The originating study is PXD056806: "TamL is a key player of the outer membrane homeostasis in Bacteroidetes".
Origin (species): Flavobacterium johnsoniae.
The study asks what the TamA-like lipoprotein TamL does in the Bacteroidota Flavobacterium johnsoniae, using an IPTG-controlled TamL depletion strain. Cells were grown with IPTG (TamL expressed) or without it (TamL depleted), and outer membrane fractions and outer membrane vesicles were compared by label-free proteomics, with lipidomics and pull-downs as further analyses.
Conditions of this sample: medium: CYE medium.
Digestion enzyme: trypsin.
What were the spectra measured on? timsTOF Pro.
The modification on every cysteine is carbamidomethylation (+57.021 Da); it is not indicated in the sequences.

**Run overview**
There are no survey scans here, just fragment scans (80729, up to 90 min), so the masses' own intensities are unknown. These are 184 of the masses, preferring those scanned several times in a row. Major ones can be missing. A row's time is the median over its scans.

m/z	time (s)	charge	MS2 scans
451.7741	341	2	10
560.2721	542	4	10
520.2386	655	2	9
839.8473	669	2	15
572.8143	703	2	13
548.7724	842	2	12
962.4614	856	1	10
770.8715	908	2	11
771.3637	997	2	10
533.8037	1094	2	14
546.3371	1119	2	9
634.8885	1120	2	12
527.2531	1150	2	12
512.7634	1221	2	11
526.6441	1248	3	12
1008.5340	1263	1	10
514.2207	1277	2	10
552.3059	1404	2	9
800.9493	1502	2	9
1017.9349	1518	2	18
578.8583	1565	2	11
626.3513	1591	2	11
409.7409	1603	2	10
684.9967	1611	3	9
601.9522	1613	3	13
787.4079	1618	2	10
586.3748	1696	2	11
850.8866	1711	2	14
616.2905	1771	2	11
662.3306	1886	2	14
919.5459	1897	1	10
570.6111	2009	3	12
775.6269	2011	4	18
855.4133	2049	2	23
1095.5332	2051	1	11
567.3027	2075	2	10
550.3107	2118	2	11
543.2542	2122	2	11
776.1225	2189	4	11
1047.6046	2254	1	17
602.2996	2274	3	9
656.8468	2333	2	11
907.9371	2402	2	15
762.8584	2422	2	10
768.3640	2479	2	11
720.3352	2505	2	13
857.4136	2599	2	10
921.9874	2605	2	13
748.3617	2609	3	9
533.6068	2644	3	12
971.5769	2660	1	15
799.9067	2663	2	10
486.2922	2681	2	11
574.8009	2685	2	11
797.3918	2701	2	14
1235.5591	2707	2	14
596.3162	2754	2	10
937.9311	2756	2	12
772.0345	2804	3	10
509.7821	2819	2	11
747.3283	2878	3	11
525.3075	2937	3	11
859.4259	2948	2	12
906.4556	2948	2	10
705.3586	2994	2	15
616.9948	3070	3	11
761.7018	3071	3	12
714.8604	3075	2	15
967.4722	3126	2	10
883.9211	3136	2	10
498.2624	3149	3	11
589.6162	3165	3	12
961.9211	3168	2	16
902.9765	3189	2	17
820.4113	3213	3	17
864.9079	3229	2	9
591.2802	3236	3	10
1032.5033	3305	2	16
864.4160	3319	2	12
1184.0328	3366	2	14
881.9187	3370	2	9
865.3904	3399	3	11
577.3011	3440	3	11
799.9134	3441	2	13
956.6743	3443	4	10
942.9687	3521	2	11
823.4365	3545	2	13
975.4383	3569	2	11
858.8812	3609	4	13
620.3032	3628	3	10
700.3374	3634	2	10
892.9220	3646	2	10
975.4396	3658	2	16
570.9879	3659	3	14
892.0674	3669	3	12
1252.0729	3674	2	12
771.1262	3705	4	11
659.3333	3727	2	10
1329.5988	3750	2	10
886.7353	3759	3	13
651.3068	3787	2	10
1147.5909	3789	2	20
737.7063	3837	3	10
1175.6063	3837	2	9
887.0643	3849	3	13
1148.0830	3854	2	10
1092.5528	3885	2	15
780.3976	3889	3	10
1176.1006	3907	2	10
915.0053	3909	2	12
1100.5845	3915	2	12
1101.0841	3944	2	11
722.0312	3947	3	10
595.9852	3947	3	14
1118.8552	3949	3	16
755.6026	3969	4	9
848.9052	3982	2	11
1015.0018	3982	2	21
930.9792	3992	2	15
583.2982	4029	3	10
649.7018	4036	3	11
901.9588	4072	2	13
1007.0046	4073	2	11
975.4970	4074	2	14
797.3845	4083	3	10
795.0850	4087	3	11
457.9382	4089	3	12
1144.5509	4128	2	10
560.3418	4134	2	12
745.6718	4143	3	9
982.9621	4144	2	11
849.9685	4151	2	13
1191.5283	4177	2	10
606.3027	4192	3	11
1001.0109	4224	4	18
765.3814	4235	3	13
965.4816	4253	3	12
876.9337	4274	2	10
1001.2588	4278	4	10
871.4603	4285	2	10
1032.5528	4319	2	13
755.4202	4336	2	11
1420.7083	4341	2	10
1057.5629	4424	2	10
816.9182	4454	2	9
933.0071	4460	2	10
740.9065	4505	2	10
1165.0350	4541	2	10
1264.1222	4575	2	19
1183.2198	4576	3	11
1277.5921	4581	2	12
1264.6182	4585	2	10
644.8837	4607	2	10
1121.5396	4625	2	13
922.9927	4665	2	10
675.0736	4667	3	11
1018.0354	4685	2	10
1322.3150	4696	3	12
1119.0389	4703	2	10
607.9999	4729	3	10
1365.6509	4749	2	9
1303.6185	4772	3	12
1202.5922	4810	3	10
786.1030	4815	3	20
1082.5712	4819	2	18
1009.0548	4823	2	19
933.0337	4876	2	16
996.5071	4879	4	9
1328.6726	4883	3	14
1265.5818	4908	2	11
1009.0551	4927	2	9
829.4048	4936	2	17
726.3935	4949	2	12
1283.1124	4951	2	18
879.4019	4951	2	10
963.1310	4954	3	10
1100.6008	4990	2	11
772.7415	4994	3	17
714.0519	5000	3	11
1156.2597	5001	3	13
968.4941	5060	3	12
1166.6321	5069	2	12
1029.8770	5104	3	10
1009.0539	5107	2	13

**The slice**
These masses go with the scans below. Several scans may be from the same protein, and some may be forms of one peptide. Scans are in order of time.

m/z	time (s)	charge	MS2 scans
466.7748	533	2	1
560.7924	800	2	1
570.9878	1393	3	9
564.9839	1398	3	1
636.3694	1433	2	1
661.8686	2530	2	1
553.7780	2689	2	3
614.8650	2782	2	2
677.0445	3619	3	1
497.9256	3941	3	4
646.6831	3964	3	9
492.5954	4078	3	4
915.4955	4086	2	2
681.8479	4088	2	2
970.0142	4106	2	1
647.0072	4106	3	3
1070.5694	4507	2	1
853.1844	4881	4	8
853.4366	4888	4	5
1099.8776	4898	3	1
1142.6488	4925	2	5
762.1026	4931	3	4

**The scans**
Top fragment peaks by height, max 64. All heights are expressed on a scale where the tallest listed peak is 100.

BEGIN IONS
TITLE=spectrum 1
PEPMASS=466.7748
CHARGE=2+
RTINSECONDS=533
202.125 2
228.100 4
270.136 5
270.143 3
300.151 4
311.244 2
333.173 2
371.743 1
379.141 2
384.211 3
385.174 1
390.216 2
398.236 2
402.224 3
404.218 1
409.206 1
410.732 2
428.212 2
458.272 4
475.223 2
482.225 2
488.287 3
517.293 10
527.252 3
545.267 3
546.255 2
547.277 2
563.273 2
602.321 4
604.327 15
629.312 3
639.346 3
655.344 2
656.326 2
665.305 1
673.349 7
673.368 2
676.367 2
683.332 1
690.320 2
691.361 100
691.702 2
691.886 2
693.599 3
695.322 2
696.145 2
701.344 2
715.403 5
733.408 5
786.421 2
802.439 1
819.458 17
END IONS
What it could be: {"IKSSLADAK": "99%"}
Fragment assignments: y3 at 333.17, b4-H2O at 398.24, y4 at 404.22, y5 at 517.29, y6 at 604.33, y7-H2O at 673.35, y7 at 691.36, b7 at 715.40, b8 at 786.42, y8-NH3 at 802.44, y8 at 819.46

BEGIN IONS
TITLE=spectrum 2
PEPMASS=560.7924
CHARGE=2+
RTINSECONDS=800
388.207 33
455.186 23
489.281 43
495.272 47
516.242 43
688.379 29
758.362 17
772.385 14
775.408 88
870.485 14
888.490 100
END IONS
What it could be: {"MTLSGAAADKR": "99%"}
Fragment assignments: y8²⁺ at 388.21, y4 at 489.28, y10²⁺ at 495.27, y7 at 688.38, y8 at 775.41, y9-H2O at 870.49, y9 at 888.49

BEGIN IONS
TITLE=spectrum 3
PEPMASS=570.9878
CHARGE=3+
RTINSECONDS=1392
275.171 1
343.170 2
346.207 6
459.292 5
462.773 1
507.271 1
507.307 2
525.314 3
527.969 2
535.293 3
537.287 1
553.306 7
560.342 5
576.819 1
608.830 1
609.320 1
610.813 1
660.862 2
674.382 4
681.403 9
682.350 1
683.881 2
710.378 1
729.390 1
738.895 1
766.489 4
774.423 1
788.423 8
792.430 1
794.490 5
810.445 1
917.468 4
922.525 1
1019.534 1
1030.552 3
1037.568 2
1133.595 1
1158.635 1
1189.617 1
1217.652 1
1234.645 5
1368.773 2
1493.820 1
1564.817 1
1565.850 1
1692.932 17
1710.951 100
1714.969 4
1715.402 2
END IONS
What it could be: {"EGRPIKIENNTIAGAK": "99%"}
Fragment assignments: y3 at 275.17, b3 at 343.17, y4 at 346.21, y5 at 459.29, y10-NH3²⁺ at 507.27, a5 at 525.31, y15³⁺ at 527.97, b5-H2O at 535.29, b5 at 553.31, y6 at 560.34, y7 at 674.38, b6 at 681.40, b13-NH3²⁺ at 710.38, b14-NH3²⁺ at 738.90, a7 at 766.49, b15-NH3²⁺ at 774.42, y8 at 788.42, b7 at 794.49, y9 at 917.47, y10 at 1030.55, b9 at 1037.57, b10-H2O at 1133.60, y11 at 1158.64, b11-H2O at 1234.65, y13 at 1368.77, b14 at 1493.82, b15 at 1564.82, parent at 1710.95

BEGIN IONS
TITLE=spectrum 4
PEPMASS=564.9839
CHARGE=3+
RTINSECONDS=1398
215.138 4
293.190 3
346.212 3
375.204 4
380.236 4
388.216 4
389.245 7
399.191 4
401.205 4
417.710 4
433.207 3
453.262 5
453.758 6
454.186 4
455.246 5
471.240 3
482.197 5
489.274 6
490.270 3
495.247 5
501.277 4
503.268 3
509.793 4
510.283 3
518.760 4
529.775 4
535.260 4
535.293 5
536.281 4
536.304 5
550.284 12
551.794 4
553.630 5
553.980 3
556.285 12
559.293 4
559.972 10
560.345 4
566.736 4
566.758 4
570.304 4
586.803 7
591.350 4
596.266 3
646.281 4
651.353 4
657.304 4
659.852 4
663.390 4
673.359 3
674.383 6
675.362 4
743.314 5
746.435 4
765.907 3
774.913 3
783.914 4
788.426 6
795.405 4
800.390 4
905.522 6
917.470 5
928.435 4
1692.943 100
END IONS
What it could be: no confident match

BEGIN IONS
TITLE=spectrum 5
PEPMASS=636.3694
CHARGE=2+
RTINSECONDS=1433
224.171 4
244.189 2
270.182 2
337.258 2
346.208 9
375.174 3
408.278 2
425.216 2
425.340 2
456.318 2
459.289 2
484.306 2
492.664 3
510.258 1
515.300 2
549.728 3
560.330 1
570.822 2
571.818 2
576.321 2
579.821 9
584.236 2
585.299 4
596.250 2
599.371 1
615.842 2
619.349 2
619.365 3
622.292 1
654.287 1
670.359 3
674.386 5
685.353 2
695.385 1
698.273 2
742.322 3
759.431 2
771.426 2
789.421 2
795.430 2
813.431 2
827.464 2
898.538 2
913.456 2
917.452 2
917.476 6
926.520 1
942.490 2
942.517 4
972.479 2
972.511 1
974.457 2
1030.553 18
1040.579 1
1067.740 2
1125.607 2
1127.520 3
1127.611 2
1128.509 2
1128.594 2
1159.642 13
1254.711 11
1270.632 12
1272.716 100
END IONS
Against scan 3, this peptide measures about 439.22 Da lighter. Recurring here: that scan's y4, y5, y6, y7, y9 and y10. Moved by the same mass: that scan's b15 to 1125.61 (b11 here).
What it could be: {"IKIENNTIAGAK": "99%"}
Fragment assignments: b2-H2O at 224.17, b3-H2O at 337.26, y4 at 346.21, y5 at 459.29, b4 at 484.31, y6 at 560.33, y11-H2O²⁺ at 570.82, y11²⁺ at 579.82, y7 at 674.39, b6-NH3 at 695.39, b7-H2O at 795.43, b7 at 813.43, y9 at 917.48, b8 at 926.52, y10 at 1030.55, b11 at 1125.61

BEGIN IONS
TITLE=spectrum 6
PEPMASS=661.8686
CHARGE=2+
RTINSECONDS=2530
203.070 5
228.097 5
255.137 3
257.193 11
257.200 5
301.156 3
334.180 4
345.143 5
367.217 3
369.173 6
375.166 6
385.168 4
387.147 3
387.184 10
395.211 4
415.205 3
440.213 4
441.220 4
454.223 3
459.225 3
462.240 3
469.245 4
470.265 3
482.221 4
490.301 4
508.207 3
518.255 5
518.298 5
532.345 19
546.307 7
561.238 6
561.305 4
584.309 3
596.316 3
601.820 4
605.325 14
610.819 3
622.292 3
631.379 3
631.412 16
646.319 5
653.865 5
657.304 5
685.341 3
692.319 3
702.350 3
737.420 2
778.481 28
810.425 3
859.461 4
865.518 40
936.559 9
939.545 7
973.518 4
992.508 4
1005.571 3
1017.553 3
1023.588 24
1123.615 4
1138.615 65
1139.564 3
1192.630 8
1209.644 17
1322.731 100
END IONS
What it could be: {"LADSASFVSGLKK": "99%"}
Fragment assignments: int ADSA at 345.14, b4-H2O at 369.17, b4 at 387.18, b5-H2O at 440.21, y5 at 532.35, y11-NH3²⁺ at 561.31, y12-H2O²⁺ at 596.32, y12²⁺ at 605.33, y6 at 631.41, b7 at 692.32, y7 at 778.48, y8 at 865.52, y9 at 936.56, y10-H2O at 1005.57, y10 at 1023.59, y11 at 1138.62, y12-NH3 at 1192.63, y12 at 1209.64, parent at 1322.73

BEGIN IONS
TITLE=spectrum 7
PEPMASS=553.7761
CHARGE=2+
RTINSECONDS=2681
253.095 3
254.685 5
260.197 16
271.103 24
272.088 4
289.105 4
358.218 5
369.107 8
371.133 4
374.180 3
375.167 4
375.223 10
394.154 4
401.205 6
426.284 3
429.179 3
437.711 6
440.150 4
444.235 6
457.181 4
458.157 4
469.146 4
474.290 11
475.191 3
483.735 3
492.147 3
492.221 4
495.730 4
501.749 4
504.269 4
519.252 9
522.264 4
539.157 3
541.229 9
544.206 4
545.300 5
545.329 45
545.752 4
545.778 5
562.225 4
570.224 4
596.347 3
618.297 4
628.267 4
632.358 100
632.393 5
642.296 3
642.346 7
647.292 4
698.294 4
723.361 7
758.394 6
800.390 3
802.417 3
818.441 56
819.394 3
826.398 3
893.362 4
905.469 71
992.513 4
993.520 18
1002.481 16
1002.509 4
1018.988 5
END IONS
What it could be: {"NSSWSAVDLK": "99%"}
Fragment assignments: y2 at 260.20, b3-H2O at 271.10, b3-NH3 at 272.09, y3 at 375.22, y7-NH3²⁺ at 401.21, y8-H2O²⁺ at 444.24, b4-H2O at 457.18, y4 at 474.29, b4 at 475.19, b5-H2O at 544.21, y5 at 545.33, b5 at 562.23, y6 at 632.36, y7 at 818.44, y8 at 905.47, y9 at 992.51

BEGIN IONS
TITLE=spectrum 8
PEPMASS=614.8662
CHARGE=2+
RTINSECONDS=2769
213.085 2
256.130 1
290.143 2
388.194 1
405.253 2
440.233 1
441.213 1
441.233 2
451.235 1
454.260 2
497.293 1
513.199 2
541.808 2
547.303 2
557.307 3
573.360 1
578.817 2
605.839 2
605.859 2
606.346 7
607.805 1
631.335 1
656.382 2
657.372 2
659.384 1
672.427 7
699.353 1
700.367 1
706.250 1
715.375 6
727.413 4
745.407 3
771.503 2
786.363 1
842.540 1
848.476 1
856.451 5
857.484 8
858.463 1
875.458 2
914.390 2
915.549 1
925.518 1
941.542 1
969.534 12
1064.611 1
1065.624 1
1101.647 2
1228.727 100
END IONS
What it could be: {"KGSNAVVAQ[+0.9840]LIK": "99%"}
Fragment assignments: b3-NH3 at 256.13, b5-H2O at 440.23, b5-NH3 at 441.21, b11²⁺ at 541.81, b6 at 557.31, y5 at 573.36, parent-H2O²⁺ at 605.86, parent-NH3²⁺ at 606.35, b7 at 656.38, y6 at 672.43, b8 at 727.41, y7 at 771.50, y8 at 842.54, b9 at 856.45, a10 at 941.54, b10 at 969.53, b11-H2O at 1064.61, b11-H2O 13C at 1065.62, parent at 1228.73

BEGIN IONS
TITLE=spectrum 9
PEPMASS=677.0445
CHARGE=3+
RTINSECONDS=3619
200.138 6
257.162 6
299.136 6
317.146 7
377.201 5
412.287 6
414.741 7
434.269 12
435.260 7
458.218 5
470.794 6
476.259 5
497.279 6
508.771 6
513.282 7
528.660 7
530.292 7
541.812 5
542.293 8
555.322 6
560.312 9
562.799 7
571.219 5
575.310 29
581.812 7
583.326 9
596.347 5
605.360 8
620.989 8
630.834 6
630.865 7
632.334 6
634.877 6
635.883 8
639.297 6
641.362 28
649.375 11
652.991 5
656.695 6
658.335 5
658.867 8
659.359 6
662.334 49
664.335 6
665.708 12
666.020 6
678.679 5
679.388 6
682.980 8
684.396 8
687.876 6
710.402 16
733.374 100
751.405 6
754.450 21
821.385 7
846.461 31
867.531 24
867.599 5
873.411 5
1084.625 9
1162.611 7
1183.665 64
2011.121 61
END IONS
What it could be: {"AKGGQ[+0.9840]VVLLTNTLASPTTEK": "95%"}
Fragment assignments: b2 at 200.14, b3 at 257.16, int TNT-H2O at 299.14, int TNT at 317.15, y3 at 377.20, b9²⁺ at 434.27, b11²⁺ at 541.81, b6 at 542.29, y5 at 575.31, y11²⁺ at 581.81, b12-H2O²⁺ at 583.33, b7 at 641.36, y6 at 662.33, b14²⁺ at 684.40, y7 at 733.37, b8 at 754.45, y8 at 846.46, b9 at 867.53, y11 at 1162.61, b12 at 1183.67

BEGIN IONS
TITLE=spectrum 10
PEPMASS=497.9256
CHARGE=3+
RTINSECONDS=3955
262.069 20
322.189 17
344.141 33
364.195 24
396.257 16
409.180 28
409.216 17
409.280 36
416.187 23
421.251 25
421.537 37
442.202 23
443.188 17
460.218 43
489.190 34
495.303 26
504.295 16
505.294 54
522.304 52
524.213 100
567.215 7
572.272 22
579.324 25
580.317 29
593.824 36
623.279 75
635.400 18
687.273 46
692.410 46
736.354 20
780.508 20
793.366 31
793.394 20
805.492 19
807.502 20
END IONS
What it could be: {"IHASILGLYDSM[+15.9949]R": "99%"}
Fragment assignments: b3 at 322.19, y5²⁺ at 344.14, y3 at 409.18, b4 at 409.22, y4-CH4SO at 460.22, b5-H2O at 504.30, b5 at 522.30, y4 at 524.21, y5-CH4SO at 623.28, b6 at 635.40, y5 at 687.27, b7 at 692.41, b8 at 805.49

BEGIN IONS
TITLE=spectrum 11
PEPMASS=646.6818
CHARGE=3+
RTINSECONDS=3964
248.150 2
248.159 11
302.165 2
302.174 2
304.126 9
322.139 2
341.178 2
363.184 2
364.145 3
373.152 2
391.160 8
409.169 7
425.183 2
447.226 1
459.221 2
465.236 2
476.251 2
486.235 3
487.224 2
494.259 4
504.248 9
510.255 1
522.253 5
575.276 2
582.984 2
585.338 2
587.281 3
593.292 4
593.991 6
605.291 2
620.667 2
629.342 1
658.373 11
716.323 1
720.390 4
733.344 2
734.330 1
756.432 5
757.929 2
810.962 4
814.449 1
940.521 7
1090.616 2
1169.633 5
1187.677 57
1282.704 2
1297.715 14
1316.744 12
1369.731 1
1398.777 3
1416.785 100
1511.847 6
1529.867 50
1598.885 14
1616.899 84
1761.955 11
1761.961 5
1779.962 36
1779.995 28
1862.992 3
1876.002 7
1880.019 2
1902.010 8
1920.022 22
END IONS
What it could be: {"GTYSLTQPTIRPIFDTK": "99%"}
Fragment assignments: y2 at 248.16, b3-H2O at 304.13, b3 at 322.14, y3 at 363.18, b4-H2O at 391.16, b4 at 409.17, int TYSL at 465.24, a5 at 494.26, b5-H2O at 504.25, y4 at 510.26, b5 at 522.25, y10-H2O²⁺ at 585.34, y15³⁺ at 593.99, b6-H2O at 605.29, y11²⁺ at 658.37, y6 at 720.39, b7-H2O at 733.34, b7-NH3 at 734.33, y13-H2O²⁺ at 756.43, y9 at 1090.62, y10 at 1187.68, y12-H2O at 1398.78, y12 at 1416.79, y13-H2O at 1511.85, y13 at 1529.87, y14-H2O at 1598.89, y14 at 1616.90, y15-H2O at 1761.96, y15 at 1779.96, y16-H2O at 1862.99

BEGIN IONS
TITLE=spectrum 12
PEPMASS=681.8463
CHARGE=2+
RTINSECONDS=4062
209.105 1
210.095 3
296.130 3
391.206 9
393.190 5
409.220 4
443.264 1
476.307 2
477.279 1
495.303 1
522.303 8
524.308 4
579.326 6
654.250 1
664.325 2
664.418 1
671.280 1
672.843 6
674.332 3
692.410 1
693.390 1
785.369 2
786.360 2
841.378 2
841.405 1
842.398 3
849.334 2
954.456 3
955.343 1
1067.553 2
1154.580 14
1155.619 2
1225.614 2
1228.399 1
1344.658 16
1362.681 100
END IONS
What it could be: {"HASILGLYDSMR": "99%"}
Fragment assignments: b2 at 209.11, b3 at 296.13, b4-H2O at 391.21, y3 at 393.19, b4 at 409.22, b5 at 522.30, b6 at 579.33, y5-NH3 at 654.25, y5 at 671.28, parent-H2O²⁺ at 672.84, b7 at 692.41, y7 at 841.38, y8 at 954.46, y9 at 1067.55, y10 at 1154.58, y11 at 1225.61, parent at 1362.68

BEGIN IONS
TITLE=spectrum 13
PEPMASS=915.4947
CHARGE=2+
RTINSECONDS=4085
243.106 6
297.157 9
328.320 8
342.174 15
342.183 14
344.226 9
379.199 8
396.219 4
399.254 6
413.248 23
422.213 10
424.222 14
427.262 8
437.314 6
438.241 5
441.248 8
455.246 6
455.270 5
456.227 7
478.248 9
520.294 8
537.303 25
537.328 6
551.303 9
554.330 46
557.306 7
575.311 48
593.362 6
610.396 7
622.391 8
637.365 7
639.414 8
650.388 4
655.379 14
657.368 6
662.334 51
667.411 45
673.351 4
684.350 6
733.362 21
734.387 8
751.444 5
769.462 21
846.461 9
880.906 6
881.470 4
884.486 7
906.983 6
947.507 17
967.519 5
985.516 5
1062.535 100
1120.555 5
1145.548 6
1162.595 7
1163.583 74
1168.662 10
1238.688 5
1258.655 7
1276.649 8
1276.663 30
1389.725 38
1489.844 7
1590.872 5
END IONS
Compared with scan 9, the neutral mass is about 199.14 Da lighter. Shared peaks include scan 9's y5, y6, y7 and y8.
What it could be: {"GGQVVLLTN[+0.9840]TLASPTTEK": "99%"}
Fragment assignments: b3 at 243.11, b4 at 342.17, a5 at 413.25, b5-NH3 at 424.22, b5 at 441.25, y4 at 478.25, b6-NH3 at 537.30, b6 at 554.33, y5 at 575.31, b7-NH3 at 650.39, y6 at 662.33, b7 at 667.41, y7 at 733.36, b8-NH3 at 751.44, y8 at 846.46, parent-NH3²⁺ at 906.98, y9 at 947.51, b10-NH3 at 967.52, y10 at 1062.54, y11-H2O at 1145.55, y11 at 1163.58, b12 at 1168.66, y12-H2O at 1258.66, y12 at 1276.66, y13 at 1389.73

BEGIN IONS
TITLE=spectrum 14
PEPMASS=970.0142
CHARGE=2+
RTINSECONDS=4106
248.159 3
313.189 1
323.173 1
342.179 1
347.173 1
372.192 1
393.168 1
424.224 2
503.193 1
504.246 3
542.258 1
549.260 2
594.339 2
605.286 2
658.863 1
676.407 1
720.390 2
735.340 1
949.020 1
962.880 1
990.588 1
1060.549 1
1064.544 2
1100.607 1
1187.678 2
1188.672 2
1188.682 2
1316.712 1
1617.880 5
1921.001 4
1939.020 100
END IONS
Compared with scan 11, the neutral mass is about 0.99 Da heavier. Shared peaks include scan 11's y2, y6 and y10. Moved by the same mass, divided by the ion's charge: that scan's y11²⁺ to 658.86, y14 to 1617.88.
What it could be: {"GTYSLTQ[+0.9840]PTIRPIFDTK": "90%"}
Fragment assignments: y2 at 248.16, b5-H2O at 504.25, y10²⁺ at 594.34, b6-H2O at 605.29, y11²⁺ at 658.86, y6 at 720.39, y10 at 1187.68, y10 13C at 1188.68, y11 at 1316.71, y14 at 1617.88, parent at 1939.02

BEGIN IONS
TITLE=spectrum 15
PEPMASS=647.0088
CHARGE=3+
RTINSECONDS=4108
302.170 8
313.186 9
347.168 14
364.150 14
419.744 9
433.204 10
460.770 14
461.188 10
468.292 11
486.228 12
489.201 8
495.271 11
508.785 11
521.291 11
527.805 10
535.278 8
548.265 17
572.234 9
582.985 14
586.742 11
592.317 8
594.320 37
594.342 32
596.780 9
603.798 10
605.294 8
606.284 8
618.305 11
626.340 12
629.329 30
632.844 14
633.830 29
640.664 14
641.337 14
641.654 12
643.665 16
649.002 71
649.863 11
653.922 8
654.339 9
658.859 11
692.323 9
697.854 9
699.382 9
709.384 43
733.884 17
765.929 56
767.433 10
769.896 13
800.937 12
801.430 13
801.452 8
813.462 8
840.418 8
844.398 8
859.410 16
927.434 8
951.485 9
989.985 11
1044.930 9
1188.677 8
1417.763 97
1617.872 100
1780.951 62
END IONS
Same neutral mass as scan 14, in a different charge state and at about the same time. The peaks in common include that scan's y10²⁺, y11²⁺ and y14.
What it could be: {"GTYSLTQ[+0.9840]PTIRPIFDTK": "85%"}
Fragment assignments: int SLT at 302.17, int FDT at 364.15, int PTIR at 468.29, y15³⁺ at 594.32, y10²⁺ at 594.34, b6-H2O at 605.29, parent-NH3³⁺ at 641.34, y11-H2O²⁺ at 649.86, y11²⁺ at 658.86, y12²⁺ at 709.38, y13²⁺ at 765.93, y14-NH3²⁺ at 800.94, y12 at 1417.76, y14 at 1617.87, y15 at 1780.95

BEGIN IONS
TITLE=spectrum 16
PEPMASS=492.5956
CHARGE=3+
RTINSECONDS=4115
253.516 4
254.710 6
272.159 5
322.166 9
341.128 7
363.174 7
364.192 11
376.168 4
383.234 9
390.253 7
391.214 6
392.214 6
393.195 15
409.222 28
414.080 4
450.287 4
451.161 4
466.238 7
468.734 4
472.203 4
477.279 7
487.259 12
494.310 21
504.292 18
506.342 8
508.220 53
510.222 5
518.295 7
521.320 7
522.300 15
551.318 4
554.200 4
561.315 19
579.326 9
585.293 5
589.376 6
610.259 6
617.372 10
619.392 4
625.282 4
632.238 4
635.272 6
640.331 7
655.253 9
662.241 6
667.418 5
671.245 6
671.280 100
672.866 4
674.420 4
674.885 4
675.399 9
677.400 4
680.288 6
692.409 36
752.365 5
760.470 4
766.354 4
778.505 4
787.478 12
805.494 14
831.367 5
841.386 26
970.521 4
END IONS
Against scan 10, this peptide measures about 15.99 Da lighter. Shared peaks include that scan's b4, b5, b7 and b8. Moved by the same mass: scan 10's y3 to 393.20, y4 to 508.22, y5 to 671.28.
What it could be: {"IHASILGLYDSMR": "99%"}
Fragment assignments: int ASI at 272.16, y3-NH3 at 376.17, b4-H2O at 391.21, y3 at 393.20, b4 at 409.22, y8-H2O²⁺ at 468.73, a5 at 494.31, b5-H2O at 504.29, y4 at 508.22, b5 at 522.30, b6-H2O at 617.37, y5 at 671.28, b7 at 692.41, y6-H2O at 766.35, b8-H2O at 787.48, b8 at 805.49, y7 at 841.39

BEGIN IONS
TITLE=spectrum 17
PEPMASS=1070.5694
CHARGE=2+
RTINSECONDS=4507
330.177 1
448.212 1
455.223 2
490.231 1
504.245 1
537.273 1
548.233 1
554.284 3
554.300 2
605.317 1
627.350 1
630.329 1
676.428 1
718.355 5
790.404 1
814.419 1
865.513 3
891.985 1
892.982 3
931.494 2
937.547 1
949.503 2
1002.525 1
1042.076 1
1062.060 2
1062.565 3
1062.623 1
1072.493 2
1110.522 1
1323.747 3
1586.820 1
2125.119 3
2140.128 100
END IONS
What it could be: {"SGVNPVYTLADSASFVSGLKK": "90%"}
Fragment assignments: b5 at 455.22, b6-NH3 at 537.27, b6 at 554.30, y12²⁺ at 605.32, y8 at 865.51, y17²⁺ at 891.99, b9 at 931.49, b10 at 1002.53, parent-NH3²⁺ at 1062.06, parent-NH3²⁺ 13C at 1062.57, y15 at 1586.82, parent at 2140.13

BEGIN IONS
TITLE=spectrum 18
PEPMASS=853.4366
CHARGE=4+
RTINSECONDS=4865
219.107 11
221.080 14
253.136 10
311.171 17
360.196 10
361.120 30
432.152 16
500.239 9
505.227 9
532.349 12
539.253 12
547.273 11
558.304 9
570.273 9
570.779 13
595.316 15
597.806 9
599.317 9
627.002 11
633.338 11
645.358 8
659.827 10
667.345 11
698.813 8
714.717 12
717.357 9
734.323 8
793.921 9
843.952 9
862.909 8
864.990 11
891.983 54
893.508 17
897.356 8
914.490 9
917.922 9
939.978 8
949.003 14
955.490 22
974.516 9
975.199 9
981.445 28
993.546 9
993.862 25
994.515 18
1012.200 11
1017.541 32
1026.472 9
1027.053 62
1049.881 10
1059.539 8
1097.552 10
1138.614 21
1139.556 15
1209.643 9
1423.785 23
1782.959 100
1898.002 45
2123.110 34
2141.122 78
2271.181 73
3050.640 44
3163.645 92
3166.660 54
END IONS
What it could be: {"DMNAGSVHTLIMSGVNPVYTLADSASFVSGLKK at M+1": "90%"}
Fragment assignments: int VNP at 311.17, b3 at 361.12, b4 at 432.15, b10-NH3²⁺ at 505.23, y5 at 532.35, b11²⁺ at 570.27, b11²⁺ 13C at 570.78, int PVYTLA at 645.36, b14-H2O²⁺ at 698.81, y15²⁺ at 793.92, b17²⁺ at 862.91, y17²⁺ at 891.98, y18²⁺ at 949.00, y28³⁺ at 974.52, y29³⁺ at 993.55, b10 at 1026.47, y20²⁺ at 1027.05, y11 at 1138.61, b11 at 1139.56, y12 at 1209.64, y14 at 1423.79, y17 at 1782.96, y21-NH3 at 2123.11, y22 at 2271.18, y31 at 3163.65

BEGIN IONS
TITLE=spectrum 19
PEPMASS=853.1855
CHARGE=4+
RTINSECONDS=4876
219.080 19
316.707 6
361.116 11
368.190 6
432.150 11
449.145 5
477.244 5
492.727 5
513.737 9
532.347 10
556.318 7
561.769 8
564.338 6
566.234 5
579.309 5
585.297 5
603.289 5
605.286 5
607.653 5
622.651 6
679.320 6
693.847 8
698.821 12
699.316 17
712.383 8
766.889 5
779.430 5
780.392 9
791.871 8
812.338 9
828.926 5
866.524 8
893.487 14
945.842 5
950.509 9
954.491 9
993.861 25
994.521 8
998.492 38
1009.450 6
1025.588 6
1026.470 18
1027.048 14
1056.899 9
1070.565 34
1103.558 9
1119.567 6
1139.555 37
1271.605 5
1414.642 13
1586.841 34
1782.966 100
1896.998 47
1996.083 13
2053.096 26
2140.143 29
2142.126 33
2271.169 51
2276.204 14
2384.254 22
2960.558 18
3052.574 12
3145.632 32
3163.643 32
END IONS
What it could be: {"DMNAGSVHTLIMSGVNPVYTLADSASFVSGLKK": "90%"}
Fragment assignments: a2 at 219.08, b3 at 361.12, int GVNP at 368.19, b4 at 432.15, b10²⁺ at 513.74, y5 at 532.35, b11-NH3²⁺ at 561.77, b13²⁺ at 679.32, b14-H2O²⁺ at 698.82, b14-NH3²⁺ at 699.32, y14²⁺ at 712.38, b8 at 812.34, b10-NH3 at 1009.45, b10 at 1026.47, y20²⁺ at 1027.05, y21²⁺ at 1070.57, b11 at 1139.56, b14 at 1414.64, y15 at 1586.84, y17 at 1782.97, y18 at 1897.00, y19 at 1996.08, y20 at 2053.10, y21 at 2140.14, y22 at 2271.17, y23 at 2384.25, y29-H2O at 2960.56, y31-H2O at 3145.63, y31 at 3163.64

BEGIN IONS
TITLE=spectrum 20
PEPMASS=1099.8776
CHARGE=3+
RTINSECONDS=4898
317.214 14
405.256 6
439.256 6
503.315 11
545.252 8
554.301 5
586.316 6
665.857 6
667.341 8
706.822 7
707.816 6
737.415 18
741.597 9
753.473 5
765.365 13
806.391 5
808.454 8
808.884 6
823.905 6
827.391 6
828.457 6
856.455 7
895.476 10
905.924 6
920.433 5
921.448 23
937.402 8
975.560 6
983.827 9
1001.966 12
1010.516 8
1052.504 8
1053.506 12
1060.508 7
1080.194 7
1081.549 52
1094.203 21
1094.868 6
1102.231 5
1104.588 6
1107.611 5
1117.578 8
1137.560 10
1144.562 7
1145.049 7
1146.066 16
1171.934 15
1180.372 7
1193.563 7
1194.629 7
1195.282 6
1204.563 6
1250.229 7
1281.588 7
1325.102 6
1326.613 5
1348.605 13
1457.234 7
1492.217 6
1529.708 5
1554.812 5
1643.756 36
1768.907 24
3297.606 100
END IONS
What it could be: {"DMNAGSVHTLIM[+15.9949]SGVNPVYTLADSASFVSGLK": "60%", "DM[+15.9949]NAGSVHTLIMSGVNPVYTLADSASFVSGLK": "25%"}
Fragment assignments, taking the likeliest candidate: y3 at 317.21, y5 at 503.32, b14-H2O²⁺ at 706.82, y7 at 737.42, b15²⁺ at 765.37, y8 at 808.45, y9 at 895.48, b18²⁺ at 920.43, b19²⁺ at 1001.97, y10 at 1010.52, b20²⁺ at 1052.50, y11 at 1081.55, parent-NH3³⁺ at 1094.20, b22²⁺ at 1144.56, b23-NH3²⁺ at 1193.56, y12 at 1194.63, b15 at 1529.71, b16 at 1643.76, y17 at 1768.91, parent at 3297.61

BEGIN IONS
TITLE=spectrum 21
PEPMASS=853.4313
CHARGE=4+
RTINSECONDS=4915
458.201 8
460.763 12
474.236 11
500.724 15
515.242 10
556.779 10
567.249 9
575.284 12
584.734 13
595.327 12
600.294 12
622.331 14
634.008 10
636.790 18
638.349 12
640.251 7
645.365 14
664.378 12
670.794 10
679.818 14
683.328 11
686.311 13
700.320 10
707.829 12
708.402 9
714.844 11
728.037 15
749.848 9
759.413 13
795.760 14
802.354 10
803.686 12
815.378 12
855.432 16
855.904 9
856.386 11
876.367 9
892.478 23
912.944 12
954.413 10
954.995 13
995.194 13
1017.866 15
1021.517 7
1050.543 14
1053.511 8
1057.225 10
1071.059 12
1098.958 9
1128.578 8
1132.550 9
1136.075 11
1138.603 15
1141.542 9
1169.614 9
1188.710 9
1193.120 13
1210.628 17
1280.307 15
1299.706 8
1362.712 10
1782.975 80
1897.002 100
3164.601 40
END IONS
What it could be: no confident match

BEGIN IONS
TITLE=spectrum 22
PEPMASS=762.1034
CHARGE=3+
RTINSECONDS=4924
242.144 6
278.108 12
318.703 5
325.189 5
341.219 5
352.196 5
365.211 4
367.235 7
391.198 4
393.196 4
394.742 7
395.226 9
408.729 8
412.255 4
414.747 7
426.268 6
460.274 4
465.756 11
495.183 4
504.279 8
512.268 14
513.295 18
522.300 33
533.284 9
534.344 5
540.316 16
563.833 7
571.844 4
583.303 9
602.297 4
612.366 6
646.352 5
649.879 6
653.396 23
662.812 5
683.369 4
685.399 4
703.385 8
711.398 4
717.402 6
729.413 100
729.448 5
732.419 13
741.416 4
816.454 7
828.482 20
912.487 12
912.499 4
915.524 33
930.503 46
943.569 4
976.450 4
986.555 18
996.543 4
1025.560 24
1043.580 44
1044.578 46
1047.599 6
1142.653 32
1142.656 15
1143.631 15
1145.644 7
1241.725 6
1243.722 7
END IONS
What it could be: {"QALVQIYNIVVGASVPVSLDAK": "98%"}
Fragment assignments: int LVQ at 341.22, y7²⁺ at 365.21, int IYN at 391.20, b4-NH3 at 395.23, b4 at 412.26, y8²⁺ at 414.75, int NIVV at 426.27, int VQIY at 504.28, int PVSLD at 512.27, y11-H2O²⁺ at 513.30, y11²⁺ at 522.30, y5 at 533.28, b5 at 540.32, b6 at 653.40, y7-H2O at 711.40, y7 at 729.41, b7 at 816.45, y8 at 828.48, b8-H2O at 912.50, y9 at 915.52, b8 at 930.50, y10 at 986.56, b9-H2O at 1025.56, b9 at 1043.58, b9 13C at 1044.58, y12 at 1142.65, b10 at 1142.66, b11 at 1241.73

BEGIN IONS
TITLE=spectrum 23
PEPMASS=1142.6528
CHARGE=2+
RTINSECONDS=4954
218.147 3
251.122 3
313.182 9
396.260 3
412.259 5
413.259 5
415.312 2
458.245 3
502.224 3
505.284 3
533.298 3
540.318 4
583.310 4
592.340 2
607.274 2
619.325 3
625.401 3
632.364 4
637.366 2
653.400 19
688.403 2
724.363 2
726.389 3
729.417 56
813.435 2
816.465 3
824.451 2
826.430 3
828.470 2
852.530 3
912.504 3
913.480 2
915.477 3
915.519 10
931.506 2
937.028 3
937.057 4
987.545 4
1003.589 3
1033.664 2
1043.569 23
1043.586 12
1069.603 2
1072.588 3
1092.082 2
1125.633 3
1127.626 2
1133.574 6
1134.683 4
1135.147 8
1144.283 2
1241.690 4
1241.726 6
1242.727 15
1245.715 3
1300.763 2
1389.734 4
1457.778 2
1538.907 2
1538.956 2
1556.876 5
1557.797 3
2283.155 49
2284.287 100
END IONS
The same neutral mass as scan 22, at another charge and at about the same time. The peaks in common include that scan's b6, b7, b9, b11, y5, y7, y8 and y9.
What it could be: {"QALVQIYNIVVGASVPVSLDAK": "99%"}
Fragment assignments: y2 at 218.15, b3 at 313.18, b4 at 412.26, y5 at 533.30, b5 at 540.32, int PVSLDA at 583.31, y6 at 632.36, b6 at 653.40, y7 at 729.42, b7 at 816.47, y8 at 828.47, b8-H2O at 912.50, b8-NH3 at 913.48, y9 at 915.52, y18²⁺ at 937.03, y11 at 1043.57, b9 at 1043.59, y21-H2O²⁺ at 1069.60, b10-NH3 at 1125.63, b11 at 1241.73, parent at 2284.29

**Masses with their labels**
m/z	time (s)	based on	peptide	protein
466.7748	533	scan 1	IKSSLADAK	4Fe-4S ferredoxin, iron-sulfur binding domain protein (A5FJF2)
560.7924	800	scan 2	MTLSGAAADKR	4Fe-4S ferredoxin, iron-sulfur binding domain protein (A5FJF2)
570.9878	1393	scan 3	EGRPIKIENNTIAGAK	4Fe-4S ferredoxin, iron-sulfur binding domain protein (A5FJF2)
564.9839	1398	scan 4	unknown	-
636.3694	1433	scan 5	IKIENNTIAGAK	4Fe-4S ferredoxin, iron-sulfur binding domain protein (A5FJF2)
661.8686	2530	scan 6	LADSASFVSGLKK	4Fe-4S ferredoxin, iron-sulfur binding domain protein (A5FJF2)
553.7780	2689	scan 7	NSSWSAVDLK	4Fe-4S ferredoxin, iron-sulfur binding domain protein (A5FJF2)
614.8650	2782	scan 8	KGSNAVVAQ[+0.9840]LIK	4Fe-4S ferredoxin, iron-sulfur binding domain protein (A5FJF2)
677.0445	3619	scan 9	AKGGQ[+0.9840]VVLLTNTLASPTTEK	4Fe-4S ferredoxin, iron-sulfur binding domain protein (A5FJF2)
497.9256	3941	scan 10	IHASILGLYDSM[+15.9949]R	4Fe-4S ferredoxin, iron-sulfur binding domain protein (A5FJF2)
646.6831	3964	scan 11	GTYSLTQPTIRPIFDTK	4Fe-4S ferredoxin, iron-sulfur binding domain protein (A5FJF2)
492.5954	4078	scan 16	IHASILGLYDSMR	4Fe-4S ferredoxin, iron-sulfur binding domain protein (A5FJF2)
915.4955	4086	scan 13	GGQVVLLTN[+0.9840]TLASPTTEK	4Fe-4S ferredoxin, iron-sulfur binding domain protein (A5FJF2)
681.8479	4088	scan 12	HASILGLYDSMR	4Fe-4S ferredoxin, iron-sulfur binding domain protein (A5FJF2)
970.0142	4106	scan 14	GTYSLTQ[+0.9840]PTIRPIFDTK	4Fe-4S ferredoxin, iron-sulfur binding domain protein (A5FJF2)
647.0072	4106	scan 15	GTYSLTQ[+0.9840]PTIRPIFDTK	4Fe-4S ferredoxin, iron-sulfur binding domain protein (A5FJF2)
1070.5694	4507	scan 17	SGVNPVYTLADSASFVSGLKK	4Fe-4S ferredoxin, iron-sulfur binding domain protein (A5FJF2)
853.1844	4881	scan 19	DMNAGSVHTLIMSGVNPVYTLADSASFVSGLKK	4Fe-4S ferredoxin, iron-sulfur binding domain protein (A5FJF2)
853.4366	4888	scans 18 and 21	DMNAGSVHTLIMSGVNPVYTLADSASFVSGLKK at M+1	4Fe-4S ferredoxin, iron-sulfur binding domain protein (A5FJF2)
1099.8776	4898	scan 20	DMNAGSVHTLIM[+15.9949]SGVNPVYTLADSASFVSGLK (site uncertain)	4Fe-4S ferredoxin, iron-sulfur binding domain protein (A5FJF2)
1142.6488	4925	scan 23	QALVQIYNIVVGASVPVSLDAK	4Fe-4S ferredoxin, iron-sulfur binding domain protein (A5FJF2)
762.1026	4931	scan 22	QALVQIYNIVVGASVPVSLDAK	4Fe-4S ferredoxin, iron-sulfur binding domain protein (A5FJF2)

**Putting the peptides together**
- Scans 1, 2, 3, 5, 6, 7, 8, 9, 10, 11, 12, 13, 14, 15, 16, 17, 18, 19, 20, 22 and 23: 16 peptides of 4Fe-4S ferredoxin, iron-sulfur binding domain protein (Fjoh_1635, A5FJF2). These scans cover residues 114-129, 136-148, 158-196, 286-296, 306-327, 383-427 and 466-482 of its 1019 residues.